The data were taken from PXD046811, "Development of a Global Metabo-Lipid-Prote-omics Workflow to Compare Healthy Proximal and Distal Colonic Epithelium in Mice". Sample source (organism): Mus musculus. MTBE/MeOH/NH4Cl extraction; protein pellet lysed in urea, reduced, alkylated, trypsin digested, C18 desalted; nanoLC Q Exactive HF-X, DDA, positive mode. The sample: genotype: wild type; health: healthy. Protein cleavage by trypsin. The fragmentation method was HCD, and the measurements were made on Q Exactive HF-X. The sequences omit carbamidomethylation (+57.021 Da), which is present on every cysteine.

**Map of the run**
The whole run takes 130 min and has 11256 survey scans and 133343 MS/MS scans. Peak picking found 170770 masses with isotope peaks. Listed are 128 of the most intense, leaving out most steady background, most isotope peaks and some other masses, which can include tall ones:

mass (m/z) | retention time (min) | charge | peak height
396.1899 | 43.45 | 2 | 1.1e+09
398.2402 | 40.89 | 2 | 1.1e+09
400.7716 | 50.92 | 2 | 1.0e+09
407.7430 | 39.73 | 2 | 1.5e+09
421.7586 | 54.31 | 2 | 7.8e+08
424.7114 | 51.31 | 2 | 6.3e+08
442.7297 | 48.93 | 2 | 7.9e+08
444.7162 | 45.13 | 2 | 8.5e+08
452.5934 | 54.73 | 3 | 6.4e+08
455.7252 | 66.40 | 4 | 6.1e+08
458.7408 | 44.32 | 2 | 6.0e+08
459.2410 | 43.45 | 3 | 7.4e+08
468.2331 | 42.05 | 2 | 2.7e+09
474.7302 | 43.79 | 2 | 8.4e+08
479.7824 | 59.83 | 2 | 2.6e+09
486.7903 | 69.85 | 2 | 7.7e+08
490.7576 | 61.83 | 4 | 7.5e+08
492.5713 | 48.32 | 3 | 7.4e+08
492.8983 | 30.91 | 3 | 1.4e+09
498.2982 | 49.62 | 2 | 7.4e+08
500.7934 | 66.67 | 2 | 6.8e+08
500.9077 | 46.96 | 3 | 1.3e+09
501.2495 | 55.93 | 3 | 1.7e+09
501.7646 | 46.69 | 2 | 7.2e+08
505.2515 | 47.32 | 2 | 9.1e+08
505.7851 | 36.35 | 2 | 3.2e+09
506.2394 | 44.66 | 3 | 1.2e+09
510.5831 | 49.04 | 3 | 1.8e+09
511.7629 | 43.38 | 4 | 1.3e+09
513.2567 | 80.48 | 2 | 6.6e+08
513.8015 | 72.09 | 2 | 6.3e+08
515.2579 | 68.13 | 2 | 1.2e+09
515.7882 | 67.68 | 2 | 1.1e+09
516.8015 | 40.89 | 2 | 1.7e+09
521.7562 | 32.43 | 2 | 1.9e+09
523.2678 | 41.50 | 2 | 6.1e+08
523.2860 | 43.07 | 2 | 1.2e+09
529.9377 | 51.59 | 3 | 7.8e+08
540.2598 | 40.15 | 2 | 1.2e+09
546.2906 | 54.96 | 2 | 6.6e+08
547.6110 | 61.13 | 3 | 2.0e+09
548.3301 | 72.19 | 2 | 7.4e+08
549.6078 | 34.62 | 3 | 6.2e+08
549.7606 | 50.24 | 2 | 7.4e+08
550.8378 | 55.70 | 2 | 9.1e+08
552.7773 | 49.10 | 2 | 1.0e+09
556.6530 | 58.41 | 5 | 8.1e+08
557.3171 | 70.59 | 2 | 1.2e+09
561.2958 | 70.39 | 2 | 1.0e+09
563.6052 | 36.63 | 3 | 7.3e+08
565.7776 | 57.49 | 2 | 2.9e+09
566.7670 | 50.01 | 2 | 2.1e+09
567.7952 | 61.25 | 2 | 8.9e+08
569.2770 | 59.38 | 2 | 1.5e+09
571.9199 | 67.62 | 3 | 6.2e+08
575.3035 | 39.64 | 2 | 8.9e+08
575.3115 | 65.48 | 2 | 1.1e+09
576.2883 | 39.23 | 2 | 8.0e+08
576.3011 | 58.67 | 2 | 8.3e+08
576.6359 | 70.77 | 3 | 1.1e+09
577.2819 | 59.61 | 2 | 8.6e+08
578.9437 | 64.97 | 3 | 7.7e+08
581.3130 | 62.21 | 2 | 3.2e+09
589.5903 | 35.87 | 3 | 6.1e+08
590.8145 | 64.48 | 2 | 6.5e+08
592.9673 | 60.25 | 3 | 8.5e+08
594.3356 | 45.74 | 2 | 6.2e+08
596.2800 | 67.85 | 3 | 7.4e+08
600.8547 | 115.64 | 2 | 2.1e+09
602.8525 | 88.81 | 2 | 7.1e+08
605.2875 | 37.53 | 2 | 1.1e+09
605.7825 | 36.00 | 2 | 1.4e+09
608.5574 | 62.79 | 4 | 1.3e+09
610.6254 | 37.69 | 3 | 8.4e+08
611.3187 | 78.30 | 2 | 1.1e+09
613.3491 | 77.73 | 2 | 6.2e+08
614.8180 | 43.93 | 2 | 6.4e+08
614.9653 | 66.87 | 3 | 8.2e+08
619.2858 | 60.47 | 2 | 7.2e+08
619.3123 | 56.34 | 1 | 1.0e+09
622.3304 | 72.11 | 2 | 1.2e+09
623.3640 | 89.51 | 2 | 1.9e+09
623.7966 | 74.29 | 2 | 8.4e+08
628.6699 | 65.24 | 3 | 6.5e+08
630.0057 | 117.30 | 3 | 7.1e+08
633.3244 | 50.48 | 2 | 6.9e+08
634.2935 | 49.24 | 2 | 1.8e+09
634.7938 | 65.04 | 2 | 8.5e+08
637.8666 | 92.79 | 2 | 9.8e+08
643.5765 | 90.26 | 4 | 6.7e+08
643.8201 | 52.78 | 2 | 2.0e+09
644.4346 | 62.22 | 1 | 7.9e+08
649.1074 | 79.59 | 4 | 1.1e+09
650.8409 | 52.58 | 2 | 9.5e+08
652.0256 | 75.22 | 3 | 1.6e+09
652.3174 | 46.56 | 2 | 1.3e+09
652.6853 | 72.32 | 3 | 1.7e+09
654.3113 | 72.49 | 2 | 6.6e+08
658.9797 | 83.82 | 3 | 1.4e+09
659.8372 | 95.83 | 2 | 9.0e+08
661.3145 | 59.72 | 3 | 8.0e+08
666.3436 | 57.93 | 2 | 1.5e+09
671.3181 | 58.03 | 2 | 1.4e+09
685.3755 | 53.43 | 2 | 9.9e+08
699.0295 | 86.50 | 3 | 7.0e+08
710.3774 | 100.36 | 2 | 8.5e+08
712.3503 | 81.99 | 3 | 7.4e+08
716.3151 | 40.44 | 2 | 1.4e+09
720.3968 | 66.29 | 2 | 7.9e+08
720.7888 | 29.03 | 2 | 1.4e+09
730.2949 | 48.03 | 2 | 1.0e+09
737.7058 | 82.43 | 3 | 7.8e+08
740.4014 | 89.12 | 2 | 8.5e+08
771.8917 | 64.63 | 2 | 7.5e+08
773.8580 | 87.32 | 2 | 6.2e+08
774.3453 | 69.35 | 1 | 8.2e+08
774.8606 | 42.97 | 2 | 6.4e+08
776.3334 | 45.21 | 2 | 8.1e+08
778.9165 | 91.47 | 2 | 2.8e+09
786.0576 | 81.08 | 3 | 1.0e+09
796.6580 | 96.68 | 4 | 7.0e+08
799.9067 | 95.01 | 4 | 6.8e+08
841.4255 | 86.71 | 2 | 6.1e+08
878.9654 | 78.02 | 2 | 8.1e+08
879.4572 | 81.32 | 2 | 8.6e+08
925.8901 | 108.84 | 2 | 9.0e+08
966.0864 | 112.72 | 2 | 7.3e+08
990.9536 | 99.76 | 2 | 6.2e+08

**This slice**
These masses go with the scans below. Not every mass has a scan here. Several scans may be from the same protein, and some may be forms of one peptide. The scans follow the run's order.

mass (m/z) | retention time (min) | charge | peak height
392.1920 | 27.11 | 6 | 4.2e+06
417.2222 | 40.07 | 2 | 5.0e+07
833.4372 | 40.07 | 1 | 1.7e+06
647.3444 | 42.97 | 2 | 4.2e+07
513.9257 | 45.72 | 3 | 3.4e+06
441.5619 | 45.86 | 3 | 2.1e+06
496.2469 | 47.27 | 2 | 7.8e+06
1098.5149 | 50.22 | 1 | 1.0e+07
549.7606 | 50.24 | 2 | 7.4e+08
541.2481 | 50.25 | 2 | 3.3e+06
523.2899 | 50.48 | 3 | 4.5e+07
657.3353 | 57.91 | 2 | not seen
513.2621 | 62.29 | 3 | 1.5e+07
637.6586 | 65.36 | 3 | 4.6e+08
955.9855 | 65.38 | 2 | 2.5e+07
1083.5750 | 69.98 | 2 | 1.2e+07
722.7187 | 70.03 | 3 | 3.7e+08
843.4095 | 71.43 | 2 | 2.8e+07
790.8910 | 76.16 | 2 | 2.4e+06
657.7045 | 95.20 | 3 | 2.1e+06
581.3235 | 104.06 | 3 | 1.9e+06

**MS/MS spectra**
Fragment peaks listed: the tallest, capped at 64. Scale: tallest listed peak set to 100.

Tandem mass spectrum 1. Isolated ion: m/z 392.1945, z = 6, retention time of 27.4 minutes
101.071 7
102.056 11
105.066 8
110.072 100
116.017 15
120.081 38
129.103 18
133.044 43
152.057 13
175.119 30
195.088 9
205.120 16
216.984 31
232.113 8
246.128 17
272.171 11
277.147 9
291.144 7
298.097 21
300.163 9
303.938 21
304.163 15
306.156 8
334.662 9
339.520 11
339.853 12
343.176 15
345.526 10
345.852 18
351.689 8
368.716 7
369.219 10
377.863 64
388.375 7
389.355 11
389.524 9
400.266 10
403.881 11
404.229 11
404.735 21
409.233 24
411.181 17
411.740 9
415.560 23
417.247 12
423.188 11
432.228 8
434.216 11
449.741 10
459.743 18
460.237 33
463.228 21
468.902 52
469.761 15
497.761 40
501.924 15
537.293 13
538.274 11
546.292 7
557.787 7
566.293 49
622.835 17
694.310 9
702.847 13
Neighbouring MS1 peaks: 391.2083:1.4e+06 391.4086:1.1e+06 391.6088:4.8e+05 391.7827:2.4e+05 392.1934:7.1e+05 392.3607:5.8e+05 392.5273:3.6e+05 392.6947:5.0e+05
Candidates, best first:
1. KGHQFSCVCLHGDRKPHER (near certain)
Protein: ATP-dependent RNA helicase DDX1 (Ddx1, Q91VR5)
Fragment ions:
110.072 → imm H
377.863 → y9^3
468.902 → y11^3
566.293 → y9^2
133.044 → imm C(cam)
497.761 → y8^2
120.081 → imm F
175.119 → y1
415.560 → y10^3
411.181 → int CLH
622.835 → y10^2
304.163 → y2
343.176 → b6^2
501.924 → y12^3
702.847 → y11^2
389.355 → precursor-NH3^6
434.216 → b4-NH3
538.274 → y4
102.056 → imm E
423.188 → b7^2
334.662 → b6-NH3^2
411.740 → y6^2
389.524 → precursor-NH3^6 M+1
195.088 → int GH
306.156 → b3-NH3
557.787 → y9-NH3^2
291.144 → b5-NH3^2
101.071 → imm Q

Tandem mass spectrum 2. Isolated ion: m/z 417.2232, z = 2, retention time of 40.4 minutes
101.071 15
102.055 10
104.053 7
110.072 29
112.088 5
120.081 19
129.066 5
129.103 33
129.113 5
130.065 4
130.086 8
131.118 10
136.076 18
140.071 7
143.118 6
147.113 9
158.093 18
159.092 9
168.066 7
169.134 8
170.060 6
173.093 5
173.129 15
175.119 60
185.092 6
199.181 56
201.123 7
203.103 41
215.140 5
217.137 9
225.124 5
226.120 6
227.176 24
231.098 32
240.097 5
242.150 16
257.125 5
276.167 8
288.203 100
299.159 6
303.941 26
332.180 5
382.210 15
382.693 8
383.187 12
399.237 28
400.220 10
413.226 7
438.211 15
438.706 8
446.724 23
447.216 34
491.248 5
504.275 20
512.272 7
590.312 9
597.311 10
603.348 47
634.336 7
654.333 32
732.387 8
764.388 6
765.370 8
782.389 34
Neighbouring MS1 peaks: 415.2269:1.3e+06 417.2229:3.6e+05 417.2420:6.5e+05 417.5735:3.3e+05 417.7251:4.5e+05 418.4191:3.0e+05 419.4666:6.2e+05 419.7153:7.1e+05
Candidates, best first:
1. TEVTDLR (near certain)
Protein: Keratin, type I cytoskeletal 19 (Krt19, P19001) (or a close relative)
Fragment ions:
288.203 → y2
175.119 → y1
603.348 → y5
203.103 → a2
231.098 → b2
504.275 → y4
158.093 → y1-NH3
102.055 → imm E
732.387 → y6
112.088 → imm R-NH3
129.113 → imm R
Probably co-isolated: LLIQQGPSHTR, charge 3, m/z 417.24; its peaks: b2 227.176, y2 276.167, y3 413.226, y5 597.311, y6 654.333, y7 782.389

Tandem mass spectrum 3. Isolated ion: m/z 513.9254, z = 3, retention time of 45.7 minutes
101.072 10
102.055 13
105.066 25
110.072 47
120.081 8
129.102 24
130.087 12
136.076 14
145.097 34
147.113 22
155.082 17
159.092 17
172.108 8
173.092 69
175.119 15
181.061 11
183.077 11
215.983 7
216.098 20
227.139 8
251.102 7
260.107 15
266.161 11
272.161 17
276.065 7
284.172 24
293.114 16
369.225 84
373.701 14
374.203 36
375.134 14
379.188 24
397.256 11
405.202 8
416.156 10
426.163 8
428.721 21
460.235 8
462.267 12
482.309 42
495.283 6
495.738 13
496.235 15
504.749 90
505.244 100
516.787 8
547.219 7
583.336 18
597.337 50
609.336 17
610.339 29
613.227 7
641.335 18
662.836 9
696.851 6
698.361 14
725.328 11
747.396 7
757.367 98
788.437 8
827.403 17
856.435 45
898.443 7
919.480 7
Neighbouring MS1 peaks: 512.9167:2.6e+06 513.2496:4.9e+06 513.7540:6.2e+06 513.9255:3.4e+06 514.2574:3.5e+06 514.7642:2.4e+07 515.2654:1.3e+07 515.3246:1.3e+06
Candidates, best first:
1. SQYEIMAEK(carb)NRK (toss-up)
Protein: Keratin, type I cytoskeletal 19 (Krt19, P19001) (or a close relative), if the peptide is right
Fragment ions:
129.102 → y1-H2O
147.113 → y1
216.098 → b2
136.076 → imm Y
102.055 → imm E
130.087 → y1-NH3
101.072 → imm Q
662.836 → y10^2
516.787 → y8^2
788.437 → y6
919.480 → y7

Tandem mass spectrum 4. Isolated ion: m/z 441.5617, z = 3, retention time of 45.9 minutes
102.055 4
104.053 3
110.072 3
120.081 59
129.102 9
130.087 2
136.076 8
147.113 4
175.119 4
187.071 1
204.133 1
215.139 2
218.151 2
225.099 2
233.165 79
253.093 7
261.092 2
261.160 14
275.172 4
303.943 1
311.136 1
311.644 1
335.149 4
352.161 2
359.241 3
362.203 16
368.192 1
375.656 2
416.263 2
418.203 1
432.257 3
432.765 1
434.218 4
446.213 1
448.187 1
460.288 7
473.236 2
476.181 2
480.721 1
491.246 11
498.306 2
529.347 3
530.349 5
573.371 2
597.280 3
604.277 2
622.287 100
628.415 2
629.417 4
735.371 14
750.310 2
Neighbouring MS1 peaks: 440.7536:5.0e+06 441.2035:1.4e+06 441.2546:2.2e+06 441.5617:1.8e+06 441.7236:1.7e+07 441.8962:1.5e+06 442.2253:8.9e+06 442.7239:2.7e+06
Candidates, best first:
1. KN(-nh3)HEEEITALR (long shot)
Protein: Keratin, type I cytoskeletal 19 (Krt19, P19001) (or a close relative), if the peptide is right
Fragment ions:
460.288 → y4
175.119 → y1
102.055 → imm E
110.072 → imm H
359.241 → y3
750.310 → b6
375.656 → b6^2
573.371 → y5
311.136 → b5^2

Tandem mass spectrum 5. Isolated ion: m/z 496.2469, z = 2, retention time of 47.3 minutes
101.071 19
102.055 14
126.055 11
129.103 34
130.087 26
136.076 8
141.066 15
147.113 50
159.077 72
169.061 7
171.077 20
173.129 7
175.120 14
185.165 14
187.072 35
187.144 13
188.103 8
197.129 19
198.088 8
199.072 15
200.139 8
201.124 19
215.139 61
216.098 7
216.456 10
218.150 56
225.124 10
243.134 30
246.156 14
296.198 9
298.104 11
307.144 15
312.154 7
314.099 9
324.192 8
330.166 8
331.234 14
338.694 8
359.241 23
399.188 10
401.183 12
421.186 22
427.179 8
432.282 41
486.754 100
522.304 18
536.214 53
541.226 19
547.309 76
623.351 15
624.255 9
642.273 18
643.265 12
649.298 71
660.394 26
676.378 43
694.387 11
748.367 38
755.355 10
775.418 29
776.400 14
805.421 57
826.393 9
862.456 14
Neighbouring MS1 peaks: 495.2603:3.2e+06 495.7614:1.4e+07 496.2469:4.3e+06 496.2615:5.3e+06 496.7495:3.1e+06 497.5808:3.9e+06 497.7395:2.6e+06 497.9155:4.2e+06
Candidates, best first:
1. DAE(-h2o)ATYLAR (likely)
2. DAEAT(-h2o)YLAR (long shot)
Protein: Keratin, type I cytoskeletal 19 (Krt19, P19001) (or a close relative), if the peptide is right
Fragment ions (first sequence):
159.077 → a2
805.421 → y7
676.378 → y6-H2O
187.072 → b2
359.241 → y3
522.304 → y4
623.351 → y5
246.156 → y2
175.120 → y1
694.387 → y6
298.104 → b3
338.694 → y6-H2O^2
136.076 → imm Y
169.061 → b2-H2O

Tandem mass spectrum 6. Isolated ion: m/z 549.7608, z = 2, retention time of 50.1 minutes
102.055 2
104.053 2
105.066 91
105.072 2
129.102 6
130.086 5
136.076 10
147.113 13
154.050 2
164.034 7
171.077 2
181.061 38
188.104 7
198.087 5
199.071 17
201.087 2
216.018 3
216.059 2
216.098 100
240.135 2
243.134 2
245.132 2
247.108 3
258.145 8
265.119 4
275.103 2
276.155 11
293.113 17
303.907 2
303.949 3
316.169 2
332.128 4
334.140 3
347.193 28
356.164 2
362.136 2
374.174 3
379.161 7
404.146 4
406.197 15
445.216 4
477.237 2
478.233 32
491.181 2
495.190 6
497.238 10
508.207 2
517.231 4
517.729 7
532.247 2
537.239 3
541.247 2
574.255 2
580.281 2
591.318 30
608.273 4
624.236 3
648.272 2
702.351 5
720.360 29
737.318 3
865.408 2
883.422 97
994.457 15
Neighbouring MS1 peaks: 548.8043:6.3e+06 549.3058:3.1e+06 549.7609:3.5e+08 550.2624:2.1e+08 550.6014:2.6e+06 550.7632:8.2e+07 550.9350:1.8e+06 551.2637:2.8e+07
Candidates, best first:
1. SQYEIMAEK (near certain)
Protein: Keratin, type I cytoskeletal 19 (Krt19, P19001) (or a close relative)
Fragment ions:
216.098 → b2
883.422 → y7
478.233 → y4
591.318 → y5
720.360 → y6
347.193 → y3
199.071 → b2-NH3
293.113 → int YE
994.457 → y8-NH3
406.197 → int YEI
147.113 → y1
276.155 → y2
497.238 → y8-H2O^2
136.076 → imm Y
258.145 → y2-H2O
188.104 → a2
379.161 → b3
129.102 → y1-H2O
198.087 → b2-H2O
702.351 → y6-H2O
130.086 → y1-NH3
332.128 → int MAE
265.119 → int YE-CO
374.174 → int EIM
537.239 → int YEIM
508.207 → b4
362.136 → b3-NH3
245.132 → int IM
243.134 → int EI
201.087 → int AE
491.181 → b4-NH3
541.247 → precursor-NH3^2
104.053 → imm M
316.169 → int IMA
102.055 → imm E
356.164 → int EIM-H2O
275.103 → int YE-H2O
865.408 → y7-H2O

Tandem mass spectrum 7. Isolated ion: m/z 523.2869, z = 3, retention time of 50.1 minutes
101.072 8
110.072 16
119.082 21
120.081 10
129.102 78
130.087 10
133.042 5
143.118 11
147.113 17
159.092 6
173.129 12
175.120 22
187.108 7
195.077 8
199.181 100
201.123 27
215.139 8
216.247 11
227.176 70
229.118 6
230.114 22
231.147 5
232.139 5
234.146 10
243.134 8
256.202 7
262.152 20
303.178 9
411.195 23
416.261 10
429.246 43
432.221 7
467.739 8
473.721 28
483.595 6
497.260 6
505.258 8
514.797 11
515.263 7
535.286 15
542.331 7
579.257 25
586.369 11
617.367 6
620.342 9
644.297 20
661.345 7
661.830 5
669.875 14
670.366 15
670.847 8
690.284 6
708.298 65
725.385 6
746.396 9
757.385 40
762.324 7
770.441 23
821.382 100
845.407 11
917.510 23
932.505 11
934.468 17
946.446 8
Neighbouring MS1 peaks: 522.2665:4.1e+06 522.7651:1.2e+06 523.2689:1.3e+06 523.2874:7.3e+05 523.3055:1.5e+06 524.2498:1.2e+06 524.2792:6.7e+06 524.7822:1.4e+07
Candidates, best first:
1. TQVAVHSEQIQISK (very likely)
Protein: Keratin, type I cytoskeletal 19 (Krt19, P19001) (or a close relative)
Fragment ions:
129.102 → y1-H2O
230.114 → b2
147.113 → y1
110.072 → imm H
535.286 → y9^2
669.875 → y12^2
932.505 → y8
130.087 → y1-NH3
234.146 → y2
620.342 → y11^2
101.072 → imm Q
725.385 → y13-NH3^2

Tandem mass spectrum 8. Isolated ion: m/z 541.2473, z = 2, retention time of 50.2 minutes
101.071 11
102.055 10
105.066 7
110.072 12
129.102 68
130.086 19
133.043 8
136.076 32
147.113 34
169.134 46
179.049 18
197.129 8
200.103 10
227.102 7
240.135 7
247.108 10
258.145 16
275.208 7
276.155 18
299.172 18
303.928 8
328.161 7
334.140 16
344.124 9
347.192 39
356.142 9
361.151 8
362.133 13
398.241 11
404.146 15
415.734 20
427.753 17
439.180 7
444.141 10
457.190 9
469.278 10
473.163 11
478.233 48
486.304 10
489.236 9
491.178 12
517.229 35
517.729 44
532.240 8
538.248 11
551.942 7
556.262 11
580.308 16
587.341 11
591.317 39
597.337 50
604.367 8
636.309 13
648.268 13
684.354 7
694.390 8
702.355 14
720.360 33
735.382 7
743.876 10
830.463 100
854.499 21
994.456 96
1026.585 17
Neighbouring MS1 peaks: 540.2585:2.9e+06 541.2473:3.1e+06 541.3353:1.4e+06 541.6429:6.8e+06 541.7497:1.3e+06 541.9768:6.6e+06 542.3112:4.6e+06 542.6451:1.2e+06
Relative to scan 6, the neutral mass is about 17.03 Da lighter. Shared peaks include that scan's y1, y2, y3, y4, y5 and y6. Shifted by that mass: scan 6's b3 to 362.133, b4 to 491.178.
Candidates, best first:
1. SQ(-nh3)YEIMAEK (likely)
Protein: Keratin, type I cytoskeletal 19 (Krt19, P19001) (or a close relative), if the peptide is right
Fragment ions:
994.456 → y8
129.102 → y1-H2O
478.233 → y4
347.192 → y3
591.317 → y5
517.229 → int Q(-nh3)YEI
147.113 → y1
720.360 → y6
136.076 → imm Y
130.086 → y1-NH3
276.155 → y2
334.140 → a3
258.145 → y2-H2O
404.146 → int Q(-nh3)YE
702.355 → y6-H2O
362.133 → b3
491.178 → b4
473.163 → b4-H2O
102.055 → imm E
344.124 → b3-H2O
532.240 → precursor-H2O^2

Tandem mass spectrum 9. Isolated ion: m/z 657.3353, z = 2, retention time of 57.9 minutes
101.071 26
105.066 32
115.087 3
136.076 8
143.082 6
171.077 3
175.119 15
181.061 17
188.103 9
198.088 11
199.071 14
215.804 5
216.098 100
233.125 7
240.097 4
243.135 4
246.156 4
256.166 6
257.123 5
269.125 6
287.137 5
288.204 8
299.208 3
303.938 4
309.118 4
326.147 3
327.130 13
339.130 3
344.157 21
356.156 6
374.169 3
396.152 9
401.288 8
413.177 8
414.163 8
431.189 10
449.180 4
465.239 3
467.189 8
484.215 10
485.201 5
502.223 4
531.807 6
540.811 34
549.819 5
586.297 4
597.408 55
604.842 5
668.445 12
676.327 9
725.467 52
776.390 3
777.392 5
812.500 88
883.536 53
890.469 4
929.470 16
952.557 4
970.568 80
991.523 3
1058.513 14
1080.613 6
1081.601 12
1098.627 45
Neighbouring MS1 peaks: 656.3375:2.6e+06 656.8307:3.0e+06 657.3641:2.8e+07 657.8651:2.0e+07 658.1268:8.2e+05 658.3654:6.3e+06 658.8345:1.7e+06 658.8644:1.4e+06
Candidates, best first:
1. AALEGT(-h2o)LAETEAR (long shot)
Protein: Keratin, type I cytoskeletal 19 (Krt19, P19001) (or a close relative), if the peptide is right
Fragment ions:
929.470 → y9
175.119 → y1
1058.513 → y10
676.327 → y6
256.166 → b3
143.082 → b2
246.156 → y2
586.297 → y11^2
465.239 → y9^2
115.087 → a2

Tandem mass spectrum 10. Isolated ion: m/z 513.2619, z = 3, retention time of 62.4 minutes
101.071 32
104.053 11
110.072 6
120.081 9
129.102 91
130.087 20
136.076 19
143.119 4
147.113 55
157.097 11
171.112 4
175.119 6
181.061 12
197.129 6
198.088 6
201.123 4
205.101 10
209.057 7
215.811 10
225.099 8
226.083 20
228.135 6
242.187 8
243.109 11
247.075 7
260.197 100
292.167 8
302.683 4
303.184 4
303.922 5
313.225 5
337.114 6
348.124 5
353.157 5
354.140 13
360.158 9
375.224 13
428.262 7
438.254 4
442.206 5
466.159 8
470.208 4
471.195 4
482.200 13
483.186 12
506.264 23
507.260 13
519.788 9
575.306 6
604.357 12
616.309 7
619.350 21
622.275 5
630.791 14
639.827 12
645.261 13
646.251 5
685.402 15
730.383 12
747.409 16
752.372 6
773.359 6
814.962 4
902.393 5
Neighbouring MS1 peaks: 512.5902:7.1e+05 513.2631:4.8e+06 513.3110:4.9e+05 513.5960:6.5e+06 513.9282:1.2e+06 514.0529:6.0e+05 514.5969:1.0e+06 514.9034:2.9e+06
Candidates, best first:
1. QNQEYKQLMDIK (near certain)
Protein: Keratin, type I cytoskeletal 19 (Krt19, P19001) (or a close relative)
Fragment ions:
260.197 → y2
129.102 → y1-H2O
147.113 → y1
101.071 → a1
506.264 → y4
619.350 → y5
226.083 → b2-NH3
130.087 → y1-NH3
136.076 → imm Y
747.409 → y6
630.791 → b10-H2O^2
354.140 → b3-NH3
375.224 → y3
645.261 → b5-H2O
482.200 → b4-H2O
507.260 → precursor-H2O^3
730.383 → y6-NH3
483.186 → b4-NH3
639.827 → y10-NH3^2
104.053 → imm M
243.109 → b2
519.788 → y8^2
360.158 → int LMD
242.187 → y2-H2O
225.099 → b2-H2O
292.167 → int YK
247.075 → int MD
773.359 → b6-H2O
575.306 → y9-H2O^2
646.251 → b5-NH3
902.393 → b7-NH3
353.157 → b3-H2O
438.254 → y7^2

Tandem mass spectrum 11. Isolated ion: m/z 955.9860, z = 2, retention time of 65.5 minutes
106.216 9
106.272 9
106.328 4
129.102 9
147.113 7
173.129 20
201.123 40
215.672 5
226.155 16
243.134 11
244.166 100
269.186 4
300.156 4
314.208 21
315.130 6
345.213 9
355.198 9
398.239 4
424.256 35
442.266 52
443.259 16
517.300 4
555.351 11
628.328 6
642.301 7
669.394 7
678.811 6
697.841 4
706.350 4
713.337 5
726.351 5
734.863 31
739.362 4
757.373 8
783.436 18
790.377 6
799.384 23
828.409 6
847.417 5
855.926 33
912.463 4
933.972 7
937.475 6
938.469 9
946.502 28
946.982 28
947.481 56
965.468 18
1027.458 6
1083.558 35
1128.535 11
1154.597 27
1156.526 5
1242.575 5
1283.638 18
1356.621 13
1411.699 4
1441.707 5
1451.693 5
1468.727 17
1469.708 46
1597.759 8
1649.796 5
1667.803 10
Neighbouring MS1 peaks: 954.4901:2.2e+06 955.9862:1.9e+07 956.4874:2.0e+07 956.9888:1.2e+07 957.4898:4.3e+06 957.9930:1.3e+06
Candidates, best first:
1. SLLEGQEAHYNNLPTPK (near certain)
Protein: Keratin, type I cytoskeletal 19 (Krt19, P19001) (or a close relative)
Fragment ions:
244.166 → y2
947.481 → precursor-H2O^2 M+1
442.266 → y4
1469.708 → b13
201.123 → b2
1083.558 → y9
424.256 → y4-H2O
855.926 → y15^2
734.863 → y13^2
946.502 → y8
946.982 → precursor-H2O^2
1154.597 → y10
799.384 → y14^2
314.208 → b3
173.129 → a2
965.468 → b9
783.436 → y7
1283.638 → y11
1468.727 → y13
226.155 → y2-H2O
1356.621 → b12
243.134 → int LE
1128.535 → b10
555.351 → y5
1667.803 → b15
345.213 → y3
129.102 → y1-H2O
757.373 → b7
1597.759 → y14
669.394 → y6
147.113 → y1
678.811 → b12^2
790.377 → y14-H2O^2
828.409 → b8
937.475 → a9
628.328 → b6
315.130 → int EGQ
1242.575 → b11
1649.796 → b15-H2O
847.417 → y15-NH3^2
1441.707 → a13
726.351 → b13-H2O^2
1451.693 → b13-H2O
706.350 → y12^2
739.362 → b7-H2O
912.463 → y16^2
1411.699 → y12
300.156 → int LEG
697.841 → y12-NH3^2

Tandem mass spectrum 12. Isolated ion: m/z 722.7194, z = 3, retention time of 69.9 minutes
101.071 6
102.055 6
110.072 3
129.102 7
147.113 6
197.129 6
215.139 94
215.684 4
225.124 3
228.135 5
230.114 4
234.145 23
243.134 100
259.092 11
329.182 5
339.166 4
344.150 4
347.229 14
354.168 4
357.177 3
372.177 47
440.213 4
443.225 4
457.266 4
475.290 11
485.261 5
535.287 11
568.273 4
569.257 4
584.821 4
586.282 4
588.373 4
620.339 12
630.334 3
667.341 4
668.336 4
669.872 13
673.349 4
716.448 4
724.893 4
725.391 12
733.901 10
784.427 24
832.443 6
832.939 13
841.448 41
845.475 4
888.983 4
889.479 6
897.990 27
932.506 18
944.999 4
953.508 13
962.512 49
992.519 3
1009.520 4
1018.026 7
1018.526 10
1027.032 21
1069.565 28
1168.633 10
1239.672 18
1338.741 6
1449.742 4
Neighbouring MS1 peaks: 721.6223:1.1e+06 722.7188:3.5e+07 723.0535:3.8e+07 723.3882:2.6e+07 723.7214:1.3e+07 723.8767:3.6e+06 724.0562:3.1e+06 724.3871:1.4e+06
Relative to scan 7, the neutral mass is about 598.30 Da heavier. Recurring here: that scan's y1, y2, y8, y9^2, y11^2 and y12^2.
Candidates, best first:
1. IEELNTQVAVHSEQIQISK (near certain)
Protein: Keratin, type I cytoskeletal 19 (Krt19, P19001) (or a close relative)
Fragment ions:
243.134 → b2
215.139 → a2
962.512 → y17^2
372.177 → b3
841.448 → y15^2
1069.565 → y9
897.990 → y16^2
784.427 → y14^2
234.145 → y2
1027.032 → y18^2
932.506 → y8
1239.672 → y11
347.229 → y3
953.508 → y17-H2O^2
669.872 → y12^2
832.939 → y15-NH3^2
725.391 → y13-NH3^2
620.339 → y11^2
535.287 → y9^2
259.092 → int EE
475.290 → y4
1168.633 → y10
733.901 → y13^2
1018.526 → y18-NH3^2
1018.026 → y18-H2O^2
129.102 → y1-H2O
147.113 → y1
101.071 → imm Q
832.443 → y15-H2O^2
1338.741 → y12
889.479 → y16-NH3^2
102.055 → imm E
228.135 → int LN
485.261 → b4
329.182 → int LNT
724.893 → y13-H2O^2
443.225 → int NTQV
354.168 → b3-H2O
457.266 → a4
339.166 → int ELN-H2O
845.475 → y7
588.373 → y5
230.114 → int TQ
888.983 → y16-H2O^2
584.821 → y10^2
357.177 → int ELN
110.072 → imm H
225.124 → b2-H2O

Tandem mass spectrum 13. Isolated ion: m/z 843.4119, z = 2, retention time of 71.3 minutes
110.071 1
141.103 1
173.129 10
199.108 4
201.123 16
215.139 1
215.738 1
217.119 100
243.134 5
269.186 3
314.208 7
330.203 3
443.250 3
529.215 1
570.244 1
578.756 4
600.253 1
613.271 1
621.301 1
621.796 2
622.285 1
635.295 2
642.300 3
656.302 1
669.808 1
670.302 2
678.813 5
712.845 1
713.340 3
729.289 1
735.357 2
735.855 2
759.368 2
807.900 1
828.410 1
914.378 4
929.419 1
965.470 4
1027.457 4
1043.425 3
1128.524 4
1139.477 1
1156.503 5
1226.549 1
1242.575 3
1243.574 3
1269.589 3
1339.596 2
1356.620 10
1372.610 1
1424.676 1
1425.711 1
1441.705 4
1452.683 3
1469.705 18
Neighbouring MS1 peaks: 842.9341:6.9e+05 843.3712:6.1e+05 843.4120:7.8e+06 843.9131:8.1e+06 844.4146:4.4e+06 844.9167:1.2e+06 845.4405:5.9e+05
Relative to scan 11, this peptide measures about 225.15 Da lighter. The peaks in common include scan 11's b3, b8, b9, b10, b11, b12, b12^2 and b13. Moved by the same mass, divided by the ion's charge: scan 11's y4 to 217.119 (y2 here), y5 to 330.203 (y3 here), y13 to 1243.574 (y11 here), y13^2 to 622.285 (y11^2 here), y14 to 1372.610 (y12 here).
Candidates, best first:
1. SLLEGQEAHYNNLPT (near certain)
Protein: Keratin, type I cytoskeletal 19 (Krt19, P19001) (or a close relative)
Fragment ions:
217.119 → y2
1469.705 → b13
201.123 → b2
173.129 → a2
1356.620 → b12
314.208 → b3
243.134 → int LE
678.813 → b12^2
1441.705 → a13
1128.524 → b10
965.470 → b9
199.108 → y2-H2O
1243.574 → y11
330.203 → y3
443.250 → b4
1242.575 → b11
1452.683 → b13-NH3
670.302 → b12-NH3^2
1339.596 → b12-NH3
621.796 → b11^2
735.855 → b13^2 M+1
735.357 → b13^2
215.139 → int LE-CO
622.285 → y11^2
828.410 → b8
1226.549 → y11-NH3
529.215 → int HYNN
1372.610 → y12
669.808 → b12-H2O^2
110.071 → imm H

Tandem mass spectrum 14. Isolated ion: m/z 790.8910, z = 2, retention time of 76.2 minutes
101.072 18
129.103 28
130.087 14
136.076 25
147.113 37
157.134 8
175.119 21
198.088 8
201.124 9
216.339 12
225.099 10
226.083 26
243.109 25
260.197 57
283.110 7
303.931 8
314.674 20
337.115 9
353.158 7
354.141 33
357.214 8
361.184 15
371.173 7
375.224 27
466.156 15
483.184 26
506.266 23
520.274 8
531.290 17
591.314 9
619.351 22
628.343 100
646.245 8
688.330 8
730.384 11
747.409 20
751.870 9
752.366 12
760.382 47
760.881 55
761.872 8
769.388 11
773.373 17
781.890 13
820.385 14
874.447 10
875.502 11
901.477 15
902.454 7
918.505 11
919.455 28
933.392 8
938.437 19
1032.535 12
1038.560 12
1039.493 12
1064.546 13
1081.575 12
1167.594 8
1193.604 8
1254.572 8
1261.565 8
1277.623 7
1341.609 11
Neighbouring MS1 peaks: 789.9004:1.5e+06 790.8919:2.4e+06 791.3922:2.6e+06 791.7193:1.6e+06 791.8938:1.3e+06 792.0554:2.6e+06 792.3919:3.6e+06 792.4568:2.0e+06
Relative to scan 10, this peptide measures about 43.00 Da heavier. The peaks in common include scan 10's b2, y1, y2, y3, y4, y5 and y6.
Candidates, best first:
1. QNQEYK(carb)QLMDIK (very likely)
Protein: Keratin, type I cytoskeletal 19 (Krt19, P19001) (or a close relative)
Fragment ions:
260.197 → y2
147.113 → y1
354.141 → b3-NH3
129.103 → y1-H2O
375.224 → y3
483.184 → b4-NH3
226.083 → b2-NH3
136.076 → imm Y
243.109 → b2
506.266 → y4
619.351 → y5
747.409 → y6
101.072 → a1
901.477 → y7-NH3
130.087 → y1-NH3
1064.546 → y8-NH3
781.890 → precursor-H2O^2
1081.575 → y8
918.505 → y7
730.384 → y6-NH3
225.099 → b2-H2O
646.245 → b5-NH3
357.214 → y3-H2O
353.158 → b3-H2O

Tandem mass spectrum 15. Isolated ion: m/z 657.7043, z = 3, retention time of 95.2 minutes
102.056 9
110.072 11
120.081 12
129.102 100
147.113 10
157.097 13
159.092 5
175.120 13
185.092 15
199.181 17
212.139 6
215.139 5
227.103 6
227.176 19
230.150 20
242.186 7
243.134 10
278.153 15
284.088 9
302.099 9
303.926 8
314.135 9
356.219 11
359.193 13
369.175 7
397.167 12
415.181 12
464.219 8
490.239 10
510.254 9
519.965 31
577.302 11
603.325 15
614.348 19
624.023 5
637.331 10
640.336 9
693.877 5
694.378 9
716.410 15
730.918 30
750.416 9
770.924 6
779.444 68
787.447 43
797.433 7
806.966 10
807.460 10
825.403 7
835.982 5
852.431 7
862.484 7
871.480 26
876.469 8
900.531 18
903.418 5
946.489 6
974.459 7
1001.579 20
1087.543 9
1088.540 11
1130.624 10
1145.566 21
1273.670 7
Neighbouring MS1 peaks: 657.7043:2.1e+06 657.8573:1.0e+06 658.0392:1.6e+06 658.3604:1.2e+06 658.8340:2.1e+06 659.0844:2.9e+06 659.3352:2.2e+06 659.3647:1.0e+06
Candidates, best first:
1. TKEILLKGPDWILGEMK (near certain)
Protein: NADH dehydrogenase [ubiquinone] flavoprotein 1, mitochondrial (Ndufv1, Q91YT0)
Fragment ions:
129.102 → y1-H2O
871.480 → y15^2
1145.566 → y10
230.150 → b2
278.153 → y2
359.193 → b3
1088.540 → y9
356.219 → int EIL
577.302 → y5
807.460 → y14^2 M+1
147.113 → y1
637.331 → y11^2
806.966 → y14^2
750.416 → y13^2
102.056 → imm E
694.378 → y12^2 M+1
464.219 → y4
876.469 → y7
1273.670 → y11
974.459 → y8-NH3
862.484 → y15-H2O^2
212.139 → b2-H2O
693.877 → y12^2
624.023 → y16^3
159.092 → imm W
Probably co-isolated: SPETIALIWER, charge 2, m/z 657.86; its peaks: y1 175.120, b2 185.092, b3 314.135, b4 415.181, y3 490.239, y4 603.325, y5 716.410, y6 787.447, y7 900.531, y8 1001.579, y9 1130.624

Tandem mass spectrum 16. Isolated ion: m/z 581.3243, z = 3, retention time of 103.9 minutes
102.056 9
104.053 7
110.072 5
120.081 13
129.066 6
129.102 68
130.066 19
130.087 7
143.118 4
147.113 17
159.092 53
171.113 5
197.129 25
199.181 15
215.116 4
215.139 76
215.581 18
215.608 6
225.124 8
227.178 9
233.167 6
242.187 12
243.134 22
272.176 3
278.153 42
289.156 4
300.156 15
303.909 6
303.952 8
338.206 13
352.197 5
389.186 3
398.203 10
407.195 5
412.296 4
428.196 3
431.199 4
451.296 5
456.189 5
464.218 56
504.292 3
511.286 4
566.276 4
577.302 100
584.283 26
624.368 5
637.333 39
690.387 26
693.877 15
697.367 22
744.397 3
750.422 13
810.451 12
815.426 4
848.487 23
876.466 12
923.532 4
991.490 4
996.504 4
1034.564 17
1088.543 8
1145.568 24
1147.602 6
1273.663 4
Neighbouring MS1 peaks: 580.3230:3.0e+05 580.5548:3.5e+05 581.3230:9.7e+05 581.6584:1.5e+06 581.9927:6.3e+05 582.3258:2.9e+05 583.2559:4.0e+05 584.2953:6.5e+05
Compared with scan 15, the neutral mass is about 229.14 Da lighter. Recurring here: that scan's y5, y7, y9, y10, y11, y11^2, y12^2 and y13^2.
Candidates, best first:
1. EILLKGPDWILGEMK (near certain)
Protein: NADH dehydrogenase [ubiquinone] flavoprotein 1, mitochondrial (Ndufv1, Q91YT0)
Fragment ions:
577.302 → y5
215.139 → a2
129.102 → y1-H2O
464.218 → y4
159.092 → imm W
278.153 → y2
637.333 → y11^2
690.387 → y6
1145.568 → y10
848.487 → b8-H2O
243.134 → b2
147.113 → y1
1034.564 → b9-H2O
199.181 → int IL-CO
300.156 → int LGE
693.877 → y12^2
750.422 → y13^2
338.206 → b3-H2O
242.187 → int LK
876.466 → y7
398.203 → int KGPD
227.178 → int IL
102.056 → a1
225.124 → b2-H2O
1088.543 → y9
130.087 → y1-NH3
104.053 → imm M
171.113 → int LG
407.195 → y3
451.296 → b4-H2O
456.189 → int GPDW
289.156 → y5^2
1273.663 → y11
991.490 → y8
431.199 → int LGEM
143.118 → int LG-CO
412.296 → int LLKG
389.186 → y3-H2O

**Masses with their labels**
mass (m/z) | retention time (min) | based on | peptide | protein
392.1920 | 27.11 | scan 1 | KGHQFSCVCLHGDRKPHER | Ddx1
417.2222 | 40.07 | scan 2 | TEVTDLR | Krt19 (or a close relative)
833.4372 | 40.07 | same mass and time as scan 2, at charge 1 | TEVTDLR | Krt19 (or a close relative)
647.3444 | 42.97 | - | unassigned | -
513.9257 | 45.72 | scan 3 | SQYEIMAEK(carb)NRK (only a guess) | Krt19 (or a close relative), if the peptide is right
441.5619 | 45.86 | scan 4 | KN(-nh3)HEEEITALR (only a guess) | Krt19 (or a close relative), if the peptide is right
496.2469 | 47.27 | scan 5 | DAE(-h2o)ATYLAR (uncertain) | Krt19 (or a close relative), if the peptide is right
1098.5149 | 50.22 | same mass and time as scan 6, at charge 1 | SQYEIMAEK | Krt19 (or a close relative)
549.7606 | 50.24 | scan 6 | SQYEIMAEK | Krt19 (or a close relative)
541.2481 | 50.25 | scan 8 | SQ(-nh3)YEIMAEK (uncertain) | Krt19 (or a close relative), if the peptide is right
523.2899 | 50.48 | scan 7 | TQVAVHSEQIQISK | Krt19 (or a close relative)
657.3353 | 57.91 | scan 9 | AALEGT(-h2o)LAETEAR (only a guess) | Krt19 (or a close relative), if the peptide is right
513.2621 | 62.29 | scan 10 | QNQEYKQLMDIK | Krt19 (or a close relative)
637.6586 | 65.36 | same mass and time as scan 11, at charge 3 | SLLEGQEAHYNNLPTPK | Krt19 (or a close relative)
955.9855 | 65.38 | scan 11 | SLLEGQEAHYNNLPTPK | Krt19 (or a close relative)
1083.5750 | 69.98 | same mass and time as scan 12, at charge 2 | IEELNTQVAVHSEQIQISK | Krt19 (or a close relative)
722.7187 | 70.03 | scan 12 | IEELNTQVAVHSEQIQISK | Krt19 (or a close relative)
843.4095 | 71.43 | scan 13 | SLLEGQEAHYNNLPT | Krt19 (or a close relative)
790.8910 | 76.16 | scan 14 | QNQEYK(carb)QLMDIK | Krt19 (or a close relative)
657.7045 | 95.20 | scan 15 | TKEILLKGPDWILGEMK | Ndufv1
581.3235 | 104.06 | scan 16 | EILLKGPDWILGEMK | Ndufv1

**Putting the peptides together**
- Scans 2, 6, 7, 10, 11, 12, 13 and 14: 7 peptides of Keratin, type I cytoskeletal 19 (Krt19, P19001). These scans cover residues 257-265, 278-303, 362-373 and 385-401 of its 403 residues. Scans 3, 4, 5, 8 and 9 may belong here too.
- Scans 15 and 16: 2 peptides of NADH dehydrogenase [ubiquinone] flavoprotein 1, mitochondrial (Ndufv1, Q91YT0). These scans cover residues 65-81 of its 464 residues.